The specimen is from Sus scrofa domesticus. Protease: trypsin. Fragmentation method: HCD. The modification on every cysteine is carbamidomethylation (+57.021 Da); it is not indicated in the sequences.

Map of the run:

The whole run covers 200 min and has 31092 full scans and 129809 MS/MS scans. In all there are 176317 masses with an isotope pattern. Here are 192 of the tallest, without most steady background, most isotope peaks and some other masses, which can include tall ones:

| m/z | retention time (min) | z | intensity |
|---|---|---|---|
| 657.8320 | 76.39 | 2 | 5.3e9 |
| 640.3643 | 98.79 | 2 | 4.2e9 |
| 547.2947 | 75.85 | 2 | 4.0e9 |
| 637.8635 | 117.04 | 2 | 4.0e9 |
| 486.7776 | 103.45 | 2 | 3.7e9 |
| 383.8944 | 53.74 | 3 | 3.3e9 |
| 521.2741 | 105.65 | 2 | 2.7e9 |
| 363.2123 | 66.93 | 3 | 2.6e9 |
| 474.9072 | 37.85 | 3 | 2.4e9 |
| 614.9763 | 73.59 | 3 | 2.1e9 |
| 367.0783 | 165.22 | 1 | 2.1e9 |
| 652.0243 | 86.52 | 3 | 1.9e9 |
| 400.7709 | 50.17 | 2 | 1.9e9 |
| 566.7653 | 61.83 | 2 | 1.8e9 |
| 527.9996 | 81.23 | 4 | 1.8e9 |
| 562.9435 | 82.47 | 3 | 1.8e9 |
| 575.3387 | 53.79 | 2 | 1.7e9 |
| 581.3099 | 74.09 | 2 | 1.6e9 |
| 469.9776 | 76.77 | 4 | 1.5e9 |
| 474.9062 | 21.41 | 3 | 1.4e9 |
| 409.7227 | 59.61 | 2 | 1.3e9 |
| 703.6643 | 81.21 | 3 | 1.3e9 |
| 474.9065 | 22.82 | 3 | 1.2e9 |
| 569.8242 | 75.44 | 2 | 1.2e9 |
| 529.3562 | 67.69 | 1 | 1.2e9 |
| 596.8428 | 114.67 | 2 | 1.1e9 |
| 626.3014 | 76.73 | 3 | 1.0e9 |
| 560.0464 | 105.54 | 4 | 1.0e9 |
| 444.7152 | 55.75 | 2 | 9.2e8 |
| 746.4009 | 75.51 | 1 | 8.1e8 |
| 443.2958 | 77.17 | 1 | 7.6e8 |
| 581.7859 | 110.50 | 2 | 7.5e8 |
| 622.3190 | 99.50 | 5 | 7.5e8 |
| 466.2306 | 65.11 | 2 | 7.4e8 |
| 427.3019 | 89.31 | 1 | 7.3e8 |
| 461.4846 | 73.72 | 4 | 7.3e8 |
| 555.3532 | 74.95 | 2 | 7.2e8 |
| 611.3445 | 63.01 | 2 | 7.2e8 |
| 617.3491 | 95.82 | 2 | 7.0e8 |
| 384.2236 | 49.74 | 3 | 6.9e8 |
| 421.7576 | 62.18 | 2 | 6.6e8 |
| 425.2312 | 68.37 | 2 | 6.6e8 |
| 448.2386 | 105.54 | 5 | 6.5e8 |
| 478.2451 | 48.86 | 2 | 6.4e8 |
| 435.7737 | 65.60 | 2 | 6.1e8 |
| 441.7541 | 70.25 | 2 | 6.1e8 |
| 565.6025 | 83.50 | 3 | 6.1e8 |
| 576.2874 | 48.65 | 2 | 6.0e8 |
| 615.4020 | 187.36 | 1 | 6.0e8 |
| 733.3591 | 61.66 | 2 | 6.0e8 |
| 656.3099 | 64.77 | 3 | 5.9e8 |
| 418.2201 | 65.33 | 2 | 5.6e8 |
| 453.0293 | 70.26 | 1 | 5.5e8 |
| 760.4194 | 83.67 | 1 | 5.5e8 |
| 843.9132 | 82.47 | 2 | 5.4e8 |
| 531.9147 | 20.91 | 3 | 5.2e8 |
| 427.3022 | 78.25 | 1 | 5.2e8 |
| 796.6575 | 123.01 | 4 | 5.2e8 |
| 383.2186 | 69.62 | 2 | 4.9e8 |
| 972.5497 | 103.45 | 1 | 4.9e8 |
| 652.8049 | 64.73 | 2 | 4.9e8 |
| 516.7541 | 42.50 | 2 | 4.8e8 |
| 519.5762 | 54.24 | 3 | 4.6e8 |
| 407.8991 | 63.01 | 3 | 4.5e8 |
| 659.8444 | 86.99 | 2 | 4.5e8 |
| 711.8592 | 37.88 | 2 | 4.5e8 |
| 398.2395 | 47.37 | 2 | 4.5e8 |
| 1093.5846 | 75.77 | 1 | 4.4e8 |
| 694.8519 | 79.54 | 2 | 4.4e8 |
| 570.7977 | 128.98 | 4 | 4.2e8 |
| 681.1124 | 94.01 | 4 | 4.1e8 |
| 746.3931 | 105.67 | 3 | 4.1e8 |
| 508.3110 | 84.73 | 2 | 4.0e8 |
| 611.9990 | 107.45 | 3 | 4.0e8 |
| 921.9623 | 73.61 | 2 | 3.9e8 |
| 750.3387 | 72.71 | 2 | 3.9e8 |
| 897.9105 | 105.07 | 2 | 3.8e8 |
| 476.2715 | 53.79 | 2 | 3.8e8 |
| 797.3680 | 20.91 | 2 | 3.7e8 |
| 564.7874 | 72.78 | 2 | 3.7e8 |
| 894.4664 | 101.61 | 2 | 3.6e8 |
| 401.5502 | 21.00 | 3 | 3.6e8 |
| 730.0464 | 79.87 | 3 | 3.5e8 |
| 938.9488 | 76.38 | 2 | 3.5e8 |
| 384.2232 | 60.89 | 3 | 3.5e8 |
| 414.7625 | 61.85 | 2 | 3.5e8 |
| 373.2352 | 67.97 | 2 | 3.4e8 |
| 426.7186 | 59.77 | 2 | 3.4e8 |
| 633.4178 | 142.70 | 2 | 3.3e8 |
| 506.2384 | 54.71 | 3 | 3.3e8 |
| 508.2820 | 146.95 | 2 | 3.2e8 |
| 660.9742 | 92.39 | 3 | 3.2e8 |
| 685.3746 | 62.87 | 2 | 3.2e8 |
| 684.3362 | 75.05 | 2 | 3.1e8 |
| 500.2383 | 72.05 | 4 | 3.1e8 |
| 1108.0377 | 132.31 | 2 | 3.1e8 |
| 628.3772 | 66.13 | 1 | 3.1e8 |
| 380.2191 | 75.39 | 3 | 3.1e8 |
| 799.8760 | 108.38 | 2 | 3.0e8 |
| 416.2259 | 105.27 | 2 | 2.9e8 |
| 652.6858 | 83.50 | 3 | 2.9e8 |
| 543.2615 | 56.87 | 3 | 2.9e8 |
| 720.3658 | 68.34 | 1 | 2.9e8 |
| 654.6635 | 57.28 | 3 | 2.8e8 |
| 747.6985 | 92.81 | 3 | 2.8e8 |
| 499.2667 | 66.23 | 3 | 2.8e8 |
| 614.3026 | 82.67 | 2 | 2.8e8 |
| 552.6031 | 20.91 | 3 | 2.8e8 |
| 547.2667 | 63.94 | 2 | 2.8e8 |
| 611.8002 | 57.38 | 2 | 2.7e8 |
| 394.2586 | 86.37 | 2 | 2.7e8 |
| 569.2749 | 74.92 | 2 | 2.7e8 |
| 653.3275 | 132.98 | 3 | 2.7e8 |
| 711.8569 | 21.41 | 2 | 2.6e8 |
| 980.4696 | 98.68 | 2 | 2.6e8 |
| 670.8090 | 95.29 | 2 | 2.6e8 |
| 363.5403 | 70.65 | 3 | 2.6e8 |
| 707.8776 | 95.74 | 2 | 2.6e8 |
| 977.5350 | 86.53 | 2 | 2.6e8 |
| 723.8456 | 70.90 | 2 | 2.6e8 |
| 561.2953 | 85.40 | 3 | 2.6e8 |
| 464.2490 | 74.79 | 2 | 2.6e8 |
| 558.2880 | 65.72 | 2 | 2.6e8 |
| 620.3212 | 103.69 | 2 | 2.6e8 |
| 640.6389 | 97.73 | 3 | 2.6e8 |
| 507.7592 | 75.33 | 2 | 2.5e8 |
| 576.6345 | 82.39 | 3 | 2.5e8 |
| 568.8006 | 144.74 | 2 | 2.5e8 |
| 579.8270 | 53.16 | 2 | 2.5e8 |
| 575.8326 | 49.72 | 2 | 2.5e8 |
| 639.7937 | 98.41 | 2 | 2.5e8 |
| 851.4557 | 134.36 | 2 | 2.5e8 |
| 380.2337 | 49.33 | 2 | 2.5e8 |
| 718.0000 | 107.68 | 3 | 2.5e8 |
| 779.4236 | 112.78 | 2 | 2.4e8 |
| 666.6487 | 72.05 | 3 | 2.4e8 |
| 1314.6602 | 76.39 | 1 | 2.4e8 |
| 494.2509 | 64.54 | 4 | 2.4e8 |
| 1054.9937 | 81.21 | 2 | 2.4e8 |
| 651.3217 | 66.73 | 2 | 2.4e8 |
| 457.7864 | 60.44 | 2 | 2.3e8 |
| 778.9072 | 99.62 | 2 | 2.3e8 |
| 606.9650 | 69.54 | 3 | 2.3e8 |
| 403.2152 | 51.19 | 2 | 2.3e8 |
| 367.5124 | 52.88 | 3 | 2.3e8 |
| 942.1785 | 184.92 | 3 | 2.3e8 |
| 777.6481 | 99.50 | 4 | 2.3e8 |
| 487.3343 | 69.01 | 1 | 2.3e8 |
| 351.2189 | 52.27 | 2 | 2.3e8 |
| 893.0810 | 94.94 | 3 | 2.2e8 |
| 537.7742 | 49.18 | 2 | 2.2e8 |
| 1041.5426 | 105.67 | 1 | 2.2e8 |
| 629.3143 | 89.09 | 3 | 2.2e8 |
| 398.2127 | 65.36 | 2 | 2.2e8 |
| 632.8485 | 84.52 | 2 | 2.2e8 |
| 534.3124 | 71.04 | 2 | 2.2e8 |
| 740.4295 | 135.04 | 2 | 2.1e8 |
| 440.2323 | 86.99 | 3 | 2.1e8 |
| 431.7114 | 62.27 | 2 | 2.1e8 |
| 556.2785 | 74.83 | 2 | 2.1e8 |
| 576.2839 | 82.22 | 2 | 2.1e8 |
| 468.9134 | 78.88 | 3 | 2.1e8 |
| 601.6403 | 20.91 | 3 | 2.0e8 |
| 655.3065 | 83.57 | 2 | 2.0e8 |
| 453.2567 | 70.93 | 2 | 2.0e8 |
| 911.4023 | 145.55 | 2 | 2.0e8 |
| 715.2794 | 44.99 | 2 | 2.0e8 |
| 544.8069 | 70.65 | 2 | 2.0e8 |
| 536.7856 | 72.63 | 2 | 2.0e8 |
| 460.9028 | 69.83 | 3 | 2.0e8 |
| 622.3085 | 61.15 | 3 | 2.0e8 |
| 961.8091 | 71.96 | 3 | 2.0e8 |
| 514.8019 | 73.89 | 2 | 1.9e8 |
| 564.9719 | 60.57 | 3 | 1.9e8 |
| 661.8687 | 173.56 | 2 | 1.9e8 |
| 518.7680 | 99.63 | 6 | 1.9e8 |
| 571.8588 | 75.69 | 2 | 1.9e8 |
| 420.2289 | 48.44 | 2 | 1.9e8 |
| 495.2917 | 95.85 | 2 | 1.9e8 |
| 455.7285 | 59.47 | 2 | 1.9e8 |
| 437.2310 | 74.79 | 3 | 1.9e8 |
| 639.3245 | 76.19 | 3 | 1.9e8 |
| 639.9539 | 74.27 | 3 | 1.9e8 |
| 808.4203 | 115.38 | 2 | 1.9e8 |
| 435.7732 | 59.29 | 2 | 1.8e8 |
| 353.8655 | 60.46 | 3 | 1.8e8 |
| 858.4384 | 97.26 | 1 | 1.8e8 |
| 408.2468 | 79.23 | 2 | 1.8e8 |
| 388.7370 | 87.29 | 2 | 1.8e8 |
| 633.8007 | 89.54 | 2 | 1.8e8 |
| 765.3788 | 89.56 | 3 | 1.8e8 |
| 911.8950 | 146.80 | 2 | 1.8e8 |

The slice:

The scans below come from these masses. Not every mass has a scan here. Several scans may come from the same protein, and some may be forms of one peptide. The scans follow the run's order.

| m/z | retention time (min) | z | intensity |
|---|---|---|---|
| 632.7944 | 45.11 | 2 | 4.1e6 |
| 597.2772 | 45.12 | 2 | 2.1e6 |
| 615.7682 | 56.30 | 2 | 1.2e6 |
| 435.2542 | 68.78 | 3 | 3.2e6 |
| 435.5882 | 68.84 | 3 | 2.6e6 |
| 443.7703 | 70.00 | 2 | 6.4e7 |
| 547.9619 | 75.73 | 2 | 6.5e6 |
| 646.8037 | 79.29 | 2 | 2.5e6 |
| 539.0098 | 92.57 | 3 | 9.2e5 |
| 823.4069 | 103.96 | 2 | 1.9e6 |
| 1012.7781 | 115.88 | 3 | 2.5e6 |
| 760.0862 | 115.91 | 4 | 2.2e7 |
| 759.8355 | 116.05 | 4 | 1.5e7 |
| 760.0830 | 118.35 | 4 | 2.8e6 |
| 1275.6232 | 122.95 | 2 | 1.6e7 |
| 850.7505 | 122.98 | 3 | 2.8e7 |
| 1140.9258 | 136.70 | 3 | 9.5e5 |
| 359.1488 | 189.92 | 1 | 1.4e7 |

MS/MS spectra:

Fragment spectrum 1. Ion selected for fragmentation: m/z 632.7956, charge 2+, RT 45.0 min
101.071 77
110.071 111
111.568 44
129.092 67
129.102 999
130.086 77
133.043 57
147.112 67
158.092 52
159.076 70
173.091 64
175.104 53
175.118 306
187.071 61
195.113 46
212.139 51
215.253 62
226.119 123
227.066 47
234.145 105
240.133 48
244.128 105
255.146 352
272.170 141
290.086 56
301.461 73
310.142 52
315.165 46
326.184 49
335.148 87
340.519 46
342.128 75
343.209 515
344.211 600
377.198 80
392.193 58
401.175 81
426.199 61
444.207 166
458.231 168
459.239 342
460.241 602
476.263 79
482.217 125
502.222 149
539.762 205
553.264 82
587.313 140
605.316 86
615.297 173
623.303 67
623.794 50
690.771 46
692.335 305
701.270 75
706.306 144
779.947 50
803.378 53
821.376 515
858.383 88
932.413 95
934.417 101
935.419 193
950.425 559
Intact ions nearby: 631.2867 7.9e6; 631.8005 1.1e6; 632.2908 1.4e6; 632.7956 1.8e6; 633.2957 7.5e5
Explained peaks:
175.118  y1
377.198  y3
476.263  y4
605.316  y5
692.335  y6
821.376  y7
950.425  y8
539.762  y9^2
187.071  b2
315.165  b3
444.207  b4
158.092  y1-17
459.239  y4-17
803.378  y7-18
932.413  y8-18
426.199  b4-18
159.076  a2
623.794  precursor-18^2
Shortlist:
1) ADKEESEVAMR - 99%
From: Protein-glutamine gamma-glutamyltransferase 2 (TGM2, A0A0B8RZZ6)

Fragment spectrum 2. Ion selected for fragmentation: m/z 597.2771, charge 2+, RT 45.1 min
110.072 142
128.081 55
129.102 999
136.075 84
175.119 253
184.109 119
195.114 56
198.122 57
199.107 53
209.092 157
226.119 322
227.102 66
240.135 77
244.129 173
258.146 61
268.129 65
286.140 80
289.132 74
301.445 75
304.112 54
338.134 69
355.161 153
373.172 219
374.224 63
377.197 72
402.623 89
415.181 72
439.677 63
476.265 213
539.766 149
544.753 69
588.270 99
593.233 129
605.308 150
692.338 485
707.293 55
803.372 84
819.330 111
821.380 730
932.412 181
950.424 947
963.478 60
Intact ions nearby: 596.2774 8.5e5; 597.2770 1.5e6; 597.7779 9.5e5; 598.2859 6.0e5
Against scan 1, this peptide measures about 71.04 Da lighter. The two peak together, so the shorter may have broken off the longer in the ion source. Shared peaks include that scan's y1, y3, y4, y5, y6, y7, y8 and y9^2. Shifted by that mass: scan 1's b3 to 244.129 (b2 here), b4 to 373.172 (b3 here).
Explained peaks:
175.119  y1
377.197  y3
476.265  y4
605.308  y5
692.338  y6
821.380  y7
950.424  y8
539.766  y9^2
244.129  b2
373.172  b3
289.132  y2-17
803.372  y7-18
932.412  y8-18
226.119  b2-18
227.102  b2-17
355.161  b3-18
588.270  precursor-18^2
240.135  int(KE-18)
258.146  int(KE)
Shortlist:
1) DKEESEVAMR - 99%
From: Protein-glutamine gamma-glutamyltransferase 2 (TGM2, A0A0B8RZZ6)

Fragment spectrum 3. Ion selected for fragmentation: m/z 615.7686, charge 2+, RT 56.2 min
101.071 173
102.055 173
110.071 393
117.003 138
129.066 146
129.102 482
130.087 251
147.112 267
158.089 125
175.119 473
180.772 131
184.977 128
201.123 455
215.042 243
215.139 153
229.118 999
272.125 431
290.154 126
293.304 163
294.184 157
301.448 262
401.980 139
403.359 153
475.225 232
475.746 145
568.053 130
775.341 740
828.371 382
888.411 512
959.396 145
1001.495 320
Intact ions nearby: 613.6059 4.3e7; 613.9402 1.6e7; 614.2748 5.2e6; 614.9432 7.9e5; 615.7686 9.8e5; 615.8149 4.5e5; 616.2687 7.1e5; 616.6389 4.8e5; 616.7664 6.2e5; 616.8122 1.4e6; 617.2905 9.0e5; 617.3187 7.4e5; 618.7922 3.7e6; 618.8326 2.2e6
Explained peaks:
147.112  y1
294.184  y2
828.371  y8
959.396  y9
272.125  b3
130.087  y1-17
129.102  a2
Shortlist:
1) VGDMGSSSTDFK - 90%
From: E3 ubiquitin-protein ligase HUWE1 (HUWE1, A0A4X1V1Y8)

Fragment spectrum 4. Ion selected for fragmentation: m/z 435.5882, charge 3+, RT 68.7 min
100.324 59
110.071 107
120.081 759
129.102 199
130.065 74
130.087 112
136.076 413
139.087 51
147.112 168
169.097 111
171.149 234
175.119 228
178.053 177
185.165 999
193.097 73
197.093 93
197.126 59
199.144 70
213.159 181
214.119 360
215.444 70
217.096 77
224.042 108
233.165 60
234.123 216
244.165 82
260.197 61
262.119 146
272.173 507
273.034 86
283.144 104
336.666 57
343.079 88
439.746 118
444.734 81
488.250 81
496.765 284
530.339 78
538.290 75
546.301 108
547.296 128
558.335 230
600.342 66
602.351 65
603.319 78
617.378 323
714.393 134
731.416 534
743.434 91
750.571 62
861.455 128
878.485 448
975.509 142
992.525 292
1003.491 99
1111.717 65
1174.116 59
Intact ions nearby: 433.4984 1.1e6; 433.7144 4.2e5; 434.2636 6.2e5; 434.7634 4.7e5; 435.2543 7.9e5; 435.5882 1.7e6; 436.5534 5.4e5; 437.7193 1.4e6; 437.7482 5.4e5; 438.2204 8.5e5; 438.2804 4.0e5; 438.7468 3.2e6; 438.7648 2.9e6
Explained peaks:
147.112  y1
260.197  y2
530.339  y4
617.378  y5
731.416  y6
878.485  y7
439.746  y7^2
992.525  y8
496.765  y8^2
546.301  y9^2
213.159  b2
129.102  y1-18
130.087  y1-17
600.342  y5-17
714.393  y6-17
861.455  y7-17
975.509  y8-17
488.250  y8-17^2
185.165  a2
171.149  int(VV-28)
199.144  int(VV)
214.119  int(VN)
234.123  int(NF-28)
262.119  int(NF)
120.081  Imm-F
Shortlist:
1) LVVNFNSNRLK via the M+1 peak - 99%
From: Protein-glutamine gamma-glutamyltransferase 2 (TGM2, A0A0B8RZZ6)

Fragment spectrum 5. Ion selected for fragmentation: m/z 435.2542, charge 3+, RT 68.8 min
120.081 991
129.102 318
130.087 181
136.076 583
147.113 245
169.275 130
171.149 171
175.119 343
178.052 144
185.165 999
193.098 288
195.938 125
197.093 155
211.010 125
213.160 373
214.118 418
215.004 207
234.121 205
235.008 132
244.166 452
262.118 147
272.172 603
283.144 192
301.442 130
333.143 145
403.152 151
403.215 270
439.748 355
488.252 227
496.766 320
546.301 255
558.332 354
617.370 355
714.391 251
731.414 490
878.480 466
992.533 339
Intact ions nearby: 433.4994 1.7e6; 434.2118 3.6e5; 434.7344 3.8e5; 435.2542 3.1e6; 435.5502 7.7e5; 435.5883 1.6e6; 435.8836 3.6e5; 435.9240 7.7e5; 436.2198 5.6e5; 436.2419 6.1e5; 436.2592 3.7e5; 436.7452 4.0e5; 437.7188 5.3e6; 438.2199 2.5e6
Explained peaks:
147.113  y1
617.370  y5
731.414  y6
878.480  y7
439.748  y7^2
992.533  y8
496.766  y8^2
546.301  y9^2
213.160  b2
129.102  y1-18
130.087  y1-17
714.391  y6-17
488.252  y8-17^2
185.165  a2
214.118  int(VN)
234.121  int(NF-28)
262.118  int(NF)
120.081  Imm-F
Shortlist:
1) LVVNFNSNRLK - 99%
From: Protein-glutamine gamma-glutamyltransferase 2 (TGM2, A0A0B8RZZ6)

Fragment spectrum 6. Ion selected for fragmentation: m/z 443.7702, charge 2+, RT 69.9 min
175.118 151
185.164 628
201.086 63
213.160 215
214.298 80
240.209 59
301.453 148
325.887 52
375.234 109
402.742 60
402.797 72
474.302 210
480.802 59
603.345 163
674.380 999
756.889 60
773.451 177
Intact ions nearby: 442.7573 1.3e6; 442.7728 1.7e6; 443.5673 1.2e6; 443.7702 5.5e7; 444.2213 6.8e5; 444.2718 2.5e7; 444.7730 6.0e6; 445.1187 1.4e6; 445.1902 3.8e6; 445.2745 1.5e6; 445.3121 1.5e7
Explained peaks:
175.118  y1
375.234  y3
474.302  y4
603.345  y5
674.380  y6
773.451  y7
213.160  b2
185.164  a2
201.086  int(AE)
Shortlist:
1) LVAEVSLR - 99%
From: Protein-glutamine gamma-glutamyltransferase 2 (TGM2, A0A0B8RZZ6)

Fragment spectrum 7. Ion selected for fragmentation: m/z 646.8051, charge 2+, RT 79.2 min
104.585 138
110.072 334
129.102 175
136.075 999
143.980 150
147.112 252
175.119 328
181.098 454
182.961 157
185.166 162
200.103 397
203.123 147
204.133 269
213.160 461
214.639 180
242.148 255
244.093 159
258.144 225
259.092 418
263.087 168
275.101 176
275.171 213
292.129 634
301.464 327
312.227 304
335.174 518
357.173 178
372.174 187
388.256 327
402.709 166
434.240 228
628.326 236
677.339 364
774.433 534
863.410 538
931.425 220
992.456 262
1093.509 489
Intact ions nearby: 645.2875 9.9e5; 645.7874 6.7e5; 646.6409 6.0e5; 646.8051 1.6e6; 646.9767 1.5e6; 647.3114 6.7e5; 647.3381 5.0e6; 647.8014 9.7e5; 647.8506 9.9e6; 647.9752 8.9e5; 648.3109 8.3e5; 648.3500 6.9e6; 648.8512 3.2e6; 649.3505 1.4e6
Explained peaks:
175.119  y1
677.339  y6
863.410  y7
992.456  y8
1093.509  y9
200.103  b2
Shortlist:
1) AQTEWSTGAWR - 99%
From: Secretory carrier-associated membrane protein (SCAMP4, A0A8D1SHW5)

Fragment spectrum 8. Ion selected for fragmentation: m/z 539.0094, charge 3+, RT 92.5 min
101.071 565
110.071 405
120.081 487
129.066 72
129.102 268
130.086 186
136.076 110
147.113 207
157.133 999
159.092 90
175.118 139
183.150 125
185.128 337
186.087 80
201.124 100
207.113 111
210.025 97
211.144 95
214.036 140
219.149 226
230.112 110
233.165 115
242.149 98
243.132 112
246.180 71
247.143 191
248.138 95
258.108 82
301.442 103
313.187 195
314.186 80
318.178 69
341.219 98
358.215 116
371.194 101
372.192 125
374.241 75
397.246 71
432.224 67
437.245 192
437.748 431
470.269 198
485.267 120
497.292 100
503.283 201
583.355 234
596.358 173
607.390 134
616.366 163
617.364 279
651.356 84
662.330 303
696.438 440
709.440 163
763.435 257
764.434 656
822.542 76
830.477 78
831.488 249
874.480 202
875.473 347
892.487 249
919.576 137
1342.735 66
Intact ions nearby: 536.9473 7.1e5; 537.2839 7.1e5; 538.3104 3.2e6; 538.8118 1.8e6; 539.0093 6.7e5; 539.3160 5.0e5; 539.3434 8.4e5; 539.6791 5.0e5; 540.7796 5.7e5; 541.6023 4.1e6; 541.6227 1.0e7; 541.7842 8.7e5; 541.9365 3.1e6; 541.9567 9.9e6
Explained peaks:
147.113  y1
497.292  y4
596.358  y5
709.440  y6
919.576  y8
470.269  b4
583.355  b5
696.438  b6
397.246  b7^2
129.102  y1-18
130.086  y1-17
120.081  b2-17^2
110.071  Imm-H
Shortlist:
1) VRVDLLPLLVGRHK - 99%
From: Protein-glutamine gamma-glutamyltransferase 2 (TGM2, A0A0B8RZZ6)
Another precursor seems to contribute: ALQFLEQVK, 2+, precursor 538.31. Ions: b2 185.128, y2 246.180, b3 313.187, y3 374.241, y4 503.283, y5 616.366, y6 763.435

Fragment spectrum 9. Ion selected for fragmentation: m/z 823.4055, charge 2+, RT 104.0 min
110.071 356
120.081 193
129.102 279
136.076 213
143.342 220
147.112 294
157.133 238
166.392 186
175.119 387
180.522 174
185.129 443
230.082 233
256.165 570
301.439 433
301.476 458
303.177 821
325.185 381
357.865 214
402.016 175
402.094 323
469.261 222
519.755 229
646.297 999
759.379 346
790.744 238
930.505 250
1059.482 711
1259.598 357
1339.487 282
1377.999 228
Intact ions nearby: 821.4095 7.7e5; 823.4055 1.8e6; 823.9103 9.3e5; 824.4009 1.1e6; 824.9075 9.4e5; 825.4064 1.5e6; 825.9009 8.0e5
Explained peaks:
175.119  y1
303.177  y2
646.297  y5
759.379  y6
1059.482  y9
1259.598  y11
185.129  b2
256.165  b3
157.133  a2
Shortlist:
1) AIAMSLGQDIPMDQR - 99%
From: E3 ubiquitin-protein ligase HUWE1 (HUWE1, A0A4X1V1Y8)

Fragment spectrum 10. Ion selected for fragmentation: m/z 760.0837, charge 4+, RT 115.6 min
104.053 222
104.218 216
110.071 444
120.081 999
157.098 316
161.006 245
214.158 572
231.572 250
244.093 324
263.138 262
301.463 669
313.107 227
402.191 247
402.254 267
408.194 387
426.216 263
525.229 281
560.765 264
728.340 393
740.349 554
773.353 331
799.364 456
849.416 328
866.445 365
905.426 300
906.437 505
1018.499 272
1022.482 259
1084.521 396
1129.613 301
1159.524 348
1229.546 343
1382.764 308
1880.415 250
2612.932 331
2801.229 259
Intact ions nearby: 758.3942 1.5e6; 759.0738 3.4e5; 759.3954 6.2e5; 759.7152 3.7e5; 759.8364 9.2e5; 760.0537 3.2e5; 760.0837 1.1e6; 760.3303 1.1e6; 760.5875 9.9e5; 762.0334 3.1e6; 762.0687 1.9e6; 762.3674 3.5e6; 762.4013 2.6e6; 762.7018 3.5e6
Explained peaks:
728.340  y6
799.364  y7
1229.546  y11
740.349  y13^2
849.416  y15^2
1159.524  y21^2
773.353  y21^3
157.098  b2
244.093  int(GEG)
104.053  Imm-M
110.071  Imm-H
120.081  Imm-F
Shortlist:
1) VGEGMNMGSDFDVFAHITNNTAEEHTGR via the M+1 peak - 75%
2) VGEGMN[+0.9840]MGSDFDVFAHITNNTAEEHTGR - 15%
Either deamidation, or the instrument picked a heavier isotope.
From: Protein-glutamine gamma-glutamyltransferase 2 (TGM2, A0A0B8RZZ6)

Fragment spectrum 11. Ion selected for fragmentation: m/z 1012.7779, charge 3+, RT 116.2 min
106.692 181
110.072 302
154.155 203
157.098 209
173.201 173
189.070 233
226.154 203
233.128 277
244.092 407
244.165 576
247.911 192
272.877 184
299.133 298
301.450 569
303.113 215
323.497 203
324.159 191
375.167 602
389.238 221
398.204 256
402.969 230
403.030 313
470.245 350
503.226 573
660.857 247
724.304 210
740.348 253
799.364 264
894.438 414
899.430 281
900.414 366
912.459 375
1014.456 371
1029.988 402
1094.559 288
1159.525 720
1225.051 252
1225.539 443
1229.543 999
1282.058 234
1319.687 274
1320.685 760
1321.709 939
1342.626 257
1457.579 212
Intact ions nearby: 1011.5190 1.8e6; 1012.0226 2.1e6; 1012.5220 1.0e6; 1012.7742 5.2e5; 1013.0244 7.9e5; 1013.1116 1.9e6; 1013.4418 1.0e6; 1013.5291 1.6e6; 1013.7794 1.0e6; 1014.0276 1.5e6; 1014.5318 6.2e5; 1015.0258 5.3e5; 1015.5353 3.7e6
Explained peaks:
470.245  y4
799.364  y7
900.414  y8
1014.456  y9
1229.543  y11
1342.626  y12
740.348  y13^2
1029.988  y18^2
1159.525  y21^2
1225.051  y22^2
1282.058  y23^2
157.098  b2
244.092  int(GEG)
303.113  int(GMN)
110.072  Imm-H
Shortlist:
1) VGEGMNMGSDFDVFAHITNNTAEEHTGR - 90%
From: Protein-glutamine gamma-glutamyltransferase 2 (TGM2, A0A0B8RZZ6)

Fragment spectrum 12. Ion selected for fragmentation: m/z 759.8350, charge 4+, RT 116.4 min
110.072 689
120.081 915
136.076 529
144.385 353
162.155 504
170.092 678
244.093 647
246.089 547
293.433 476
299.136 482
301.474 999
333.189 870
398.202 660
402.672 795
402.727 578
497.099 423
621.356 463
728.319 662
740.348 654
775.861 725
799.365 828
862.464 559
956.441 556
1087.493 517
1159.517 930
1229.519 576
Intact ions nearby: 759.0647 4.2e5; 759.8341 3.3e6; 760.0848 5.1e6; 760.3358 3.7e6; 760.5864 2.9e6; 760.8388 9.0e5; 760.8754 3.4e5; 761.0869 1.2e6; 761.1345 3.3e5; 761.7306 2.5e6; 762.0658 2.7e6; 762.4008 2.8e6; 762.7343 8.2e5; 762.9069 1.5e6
Same neutral mass as scan 11, at another charge and at about the same time. Shared peaks include scan 11's y7, y11, y13^2 and y21^2.
Explained peaks:
333.189  y3
728.319  y6
799.365  y7
1229.519  y11
740.348  y13^2
775.861  y14^2
956.441  y17^2
1087.493  y19^2
1159.517  y21^2
244.093  int(GEG)
246.089  int(MN)
110.072  Imm-H
120.081  Imm-F
Shortlist:
1) VGEGMNMGSDFDVFAHITNNTAEEHTGR - 90%
From: Protein-glutamine gamma-glutamyltransferase 2 (TGM2, A0A0B8RZZ6)

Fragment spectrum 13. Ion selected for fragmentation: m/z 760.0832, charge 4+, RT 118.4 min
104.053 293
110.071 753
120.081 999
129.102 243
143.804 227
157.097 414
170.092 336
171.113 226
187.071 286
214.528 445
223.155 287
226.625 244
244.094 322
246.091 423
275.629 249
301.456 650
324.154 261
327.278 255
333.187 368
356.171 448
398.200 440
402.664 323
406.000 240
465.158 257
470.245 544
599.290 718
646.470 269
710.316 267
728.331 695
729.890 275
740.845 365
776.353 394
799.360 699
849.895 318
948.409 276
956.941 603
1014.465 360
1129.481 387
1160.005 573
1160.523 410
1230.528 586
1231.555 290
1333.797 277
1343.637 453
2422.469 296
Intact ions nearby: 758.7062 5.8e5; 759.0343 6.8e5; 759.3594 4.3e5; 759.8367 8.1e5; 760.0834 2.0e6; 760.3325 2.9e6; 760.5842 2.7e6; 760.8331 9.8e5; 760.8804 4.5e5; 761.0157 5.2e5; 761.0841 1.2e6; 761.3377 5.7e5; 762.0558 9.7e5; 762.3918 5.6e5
Compared with scan 11, the neutral mass is about 0.99 Da heavier. Recurring here: that scan's b2, y4, y7 and y9. Shifted by that mass, divided by the ion's charge: scan 11's y11 to 1230.528, y12 to 1343.637, y13^2 to 740.845, y21^2 to 1160.005.
Explained peaks:
333.187  y3
470.245  y4
599.290  y5
728.331  y6
799.360  y7
1014.465  y9
1129.481  y10
1230.528  y11
1343.637  y12
740.845  y13^2
776.353  y14^2
849.895  y15^2
956.941  y17^2
1160.005  y21^2
157.097  b2
226.625  y4-18^2
710.316  y6-18
129.102  a2
187.071  int(GE)
244.094  int(GEG)
246.091  int(MN)
356.171  int(FAH)
465.158  int(SDFD)
104.053  Imm-M
110.071  Imm-H
120.081  Imm-F
Shortlist:
1) VGEGMNMGSDFDVFAHITN[+0.9840]NTAEEHTGR - 90%
2) VGEGMNMGSDFDVFAHITNN[+0.9840]TAEEHTGR - 5%
The peaks do not settle the modification site.
From: Protein-glutamine gamma-glutamyltransferase 2 (TGM2, A0A0B8RZZ6)

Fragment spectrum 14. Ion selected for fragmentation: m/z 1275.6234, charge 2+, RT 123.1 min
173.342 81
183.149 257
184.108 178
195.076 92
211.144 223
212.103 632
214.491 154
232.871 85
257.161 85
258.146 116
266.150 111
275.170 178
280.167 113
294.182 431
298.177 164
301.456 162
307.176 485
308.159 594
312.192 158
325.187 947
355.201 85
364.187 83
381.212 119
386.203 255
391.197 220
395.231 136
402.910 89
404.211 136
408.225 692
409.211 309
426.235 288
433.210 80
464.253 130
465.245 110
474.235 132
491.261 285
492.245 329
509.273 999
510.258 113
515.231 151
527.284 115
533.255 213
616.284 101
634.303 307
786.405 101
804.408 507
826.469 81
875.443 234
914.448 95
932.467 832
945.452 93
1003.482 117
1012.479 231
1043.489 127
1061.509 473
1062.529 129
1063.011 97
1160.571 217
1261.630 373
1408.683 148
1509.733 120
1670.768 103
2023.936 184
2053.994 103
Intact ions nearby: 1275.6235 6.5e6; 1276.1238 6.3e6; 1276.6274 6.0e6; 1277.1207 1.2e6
Explained peaks:
275.170  y2
404.211  y3
533.255  y4
634.303  y5
804.408  y7
875.443  y8
932.467  y9
1061.509  y10
1160.571  y11
1261.630  y12
1408.683  y13
1509.733  y14
2023.936  y19
1012.479  y19^2
1063.011  y20^2
212.103  b2
325.187  b3
426.235  b4
527.284  b5
257.161  y2-18
258.146  y2-17
386.203  y3-18
616.284  y5-18
786.405  y7-18
914.448  y9-18
1043.489  y10-18
1003.482  y19-18^2
195.076  b2-17
307.176  b3-18
308.159  b3-17
408.225  b4-18
409.211  b4-17
509.273  b5-18
510.258  b5-17
184.108  a2
183.149  int(PL-28)
211.144  int(PL)
280.167  int(PLS-18)
294.182  int(PLT-18)
298.177  int(PLS)
312.192  int(PLT)
515.231  int(PLSGC)
Shortlist:
1) NPLTTPLSGCTFTVEGAGLTEEQK - 99%
From: Protein-glutamine gamma-glutamyltransferase 2 (TGM2, A0A0B8RZZ6)

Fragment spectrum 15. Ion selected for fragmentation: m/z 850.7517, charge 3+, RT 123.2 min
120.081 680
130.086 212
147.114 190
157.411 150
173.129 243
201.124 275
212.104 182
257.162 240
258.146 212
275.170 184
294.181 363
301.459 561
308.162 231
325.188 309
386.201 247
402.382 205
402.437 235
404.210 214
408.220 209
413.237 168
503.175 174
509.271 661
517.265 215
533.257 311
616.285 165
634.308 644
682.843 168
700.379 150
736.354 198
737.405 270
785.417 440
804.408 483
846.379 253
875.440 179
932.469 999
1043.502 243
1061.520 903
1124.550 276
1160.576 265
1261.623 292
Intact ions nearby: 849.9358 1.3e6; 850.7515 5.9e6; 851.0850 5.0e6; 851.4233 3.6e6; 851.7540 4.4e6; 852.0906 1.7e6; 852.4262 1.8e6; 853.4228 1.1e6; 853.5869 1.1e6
The same neutral mass as scan 14, in a different charge state and at about the same time. Recurring here: scan 14's y4, y5, y7, y8, y9, y10, y11 and y12.
Explained peaks:
147.114  y1
275.170  y2
404.210  y3
533.257  y4
634.308  y5
804.408  y7
875.440  y8
932.469  y9
1061.520  y10
1160.576  y11
1261.623  y12
212.104  b2
325.188  b3
737.405  b7
130.086  y1-17
257.162  y2-18
258.146  y2-17
386.201  y3-18
616.285  y5-18
1043.502  y10-18
308.162  b3-17
408.220  b4-18
509.271  b5-18
1124.550  b11-18
173.129  int(LS-28)
201.124  int(LS)
413.237  int(PLTT)
120.081  Imm-F
Shortlist:
1) NPLTTPLSGCTFTVEGAGLTEEQK - 99%
From: Protein-glutamine gamma-glutamyltransferase 2 (TGM2, A0A0B8RZZ6)

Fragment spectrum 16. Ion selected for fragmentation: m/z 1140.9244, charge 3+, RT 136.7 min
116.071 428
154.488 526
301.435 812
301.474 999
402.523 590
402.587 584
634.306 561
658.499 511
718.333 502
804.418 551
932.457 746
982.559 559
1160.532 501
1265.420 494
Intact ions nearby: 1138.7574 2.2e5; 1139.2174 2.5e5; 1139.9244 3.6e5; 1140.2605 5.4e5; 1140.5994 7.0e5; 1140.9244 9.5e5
Explained peaks:
634.306  y5
804.418  y7
932.457  y9
982.559  b9
Shortlist:
1) LVAEVSLRNPLTTPLSGCTFTVEGAGLTEEQK via the M+3 peak - 60%
From: Protein-glutamine gamma-glutamyltransferase 2 (TGM2, A0A0B8RZZ6), if the peptide is right

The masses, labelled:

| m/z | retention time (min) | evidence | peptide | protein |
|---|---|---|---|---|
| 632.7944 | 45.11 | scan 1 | ADKEESEVAMR | TGM2 |
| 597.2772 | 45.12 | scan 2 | DKEESEVAMR | TGM2 |
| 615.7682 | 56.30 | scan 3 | VGDMGSSSTDFK | HUWE1 |
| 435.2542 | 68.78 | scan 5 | LVVNFNSNRLK | TGM2 |
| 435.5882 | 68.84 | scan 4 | LVVNFNSNRLK via the M+1 peak | TGM2 |
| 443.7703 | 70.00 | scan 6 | LVAEVSLR | TGM2 |
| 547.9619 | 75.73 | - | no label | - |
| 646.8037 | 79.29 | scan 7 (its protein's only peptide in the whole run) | AQTEWSTGAWR | SCAMP4 (rests on one peptide) |
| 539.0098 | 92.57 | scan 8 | VRVDLLPLLVGRHK | TGM2 |
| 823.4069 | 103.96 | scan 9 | AIAMSLGQDIPMDQR | HUWE1 |
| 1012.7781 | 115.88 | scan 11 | VGEGMNMGSDFDVFAHITNNTAEEHTGR | TGM2 |
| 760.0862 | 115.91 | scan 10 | VGEGMNMGSDFDVFAHITNNTAEEHTGR via the M+1 peak (uncertain) | TGM2 |
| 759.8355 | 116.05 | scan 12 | VGEGMNMGSDFDVFAHITNNTAEEHTGR | TGM2 |
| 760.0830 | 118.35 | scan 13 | VGEGMNMGSDFDVFAHITN[+0.9840]NTAEEHTGR (site uncertain) | TGM2 |
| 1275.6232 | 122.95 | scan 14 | NPLTTPLSGCTFTVEGAGLTEEQK | TGM2 |
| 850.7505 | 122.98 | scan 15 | NPLTTPLSGCTFTVEGAGLTEEQK | TGM2 |
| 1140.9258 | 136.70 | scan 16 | LVAEVSLRNPLTTPLSGCTFTVEGAGLTEEQK via the M+3 peak (uncertain) | TGM2, if the peptide is right |
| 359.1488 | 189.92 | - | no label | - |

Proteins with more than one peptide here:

- Scans 1, 2, 4, 5, 6, 8, 10, 11, 12, 13, 14 and 15: 7 peptides of Protein-glutamine gamma-glutamyltransferase 2 (TGM2, A0A0B8RZZ6). These scans cover residues 466-476, 479-506, 603-634 and 650-674 of its 687 residues. Scan 16 may belong here too.
- Scans 3 and 9: 2 peptides of E3 ubiquitin-protein ligase HUWE1 (HUWE1, A0A4X1V1Y8). These scans cover residues 1419-1433 and 3600-3611 of its 4415 residues.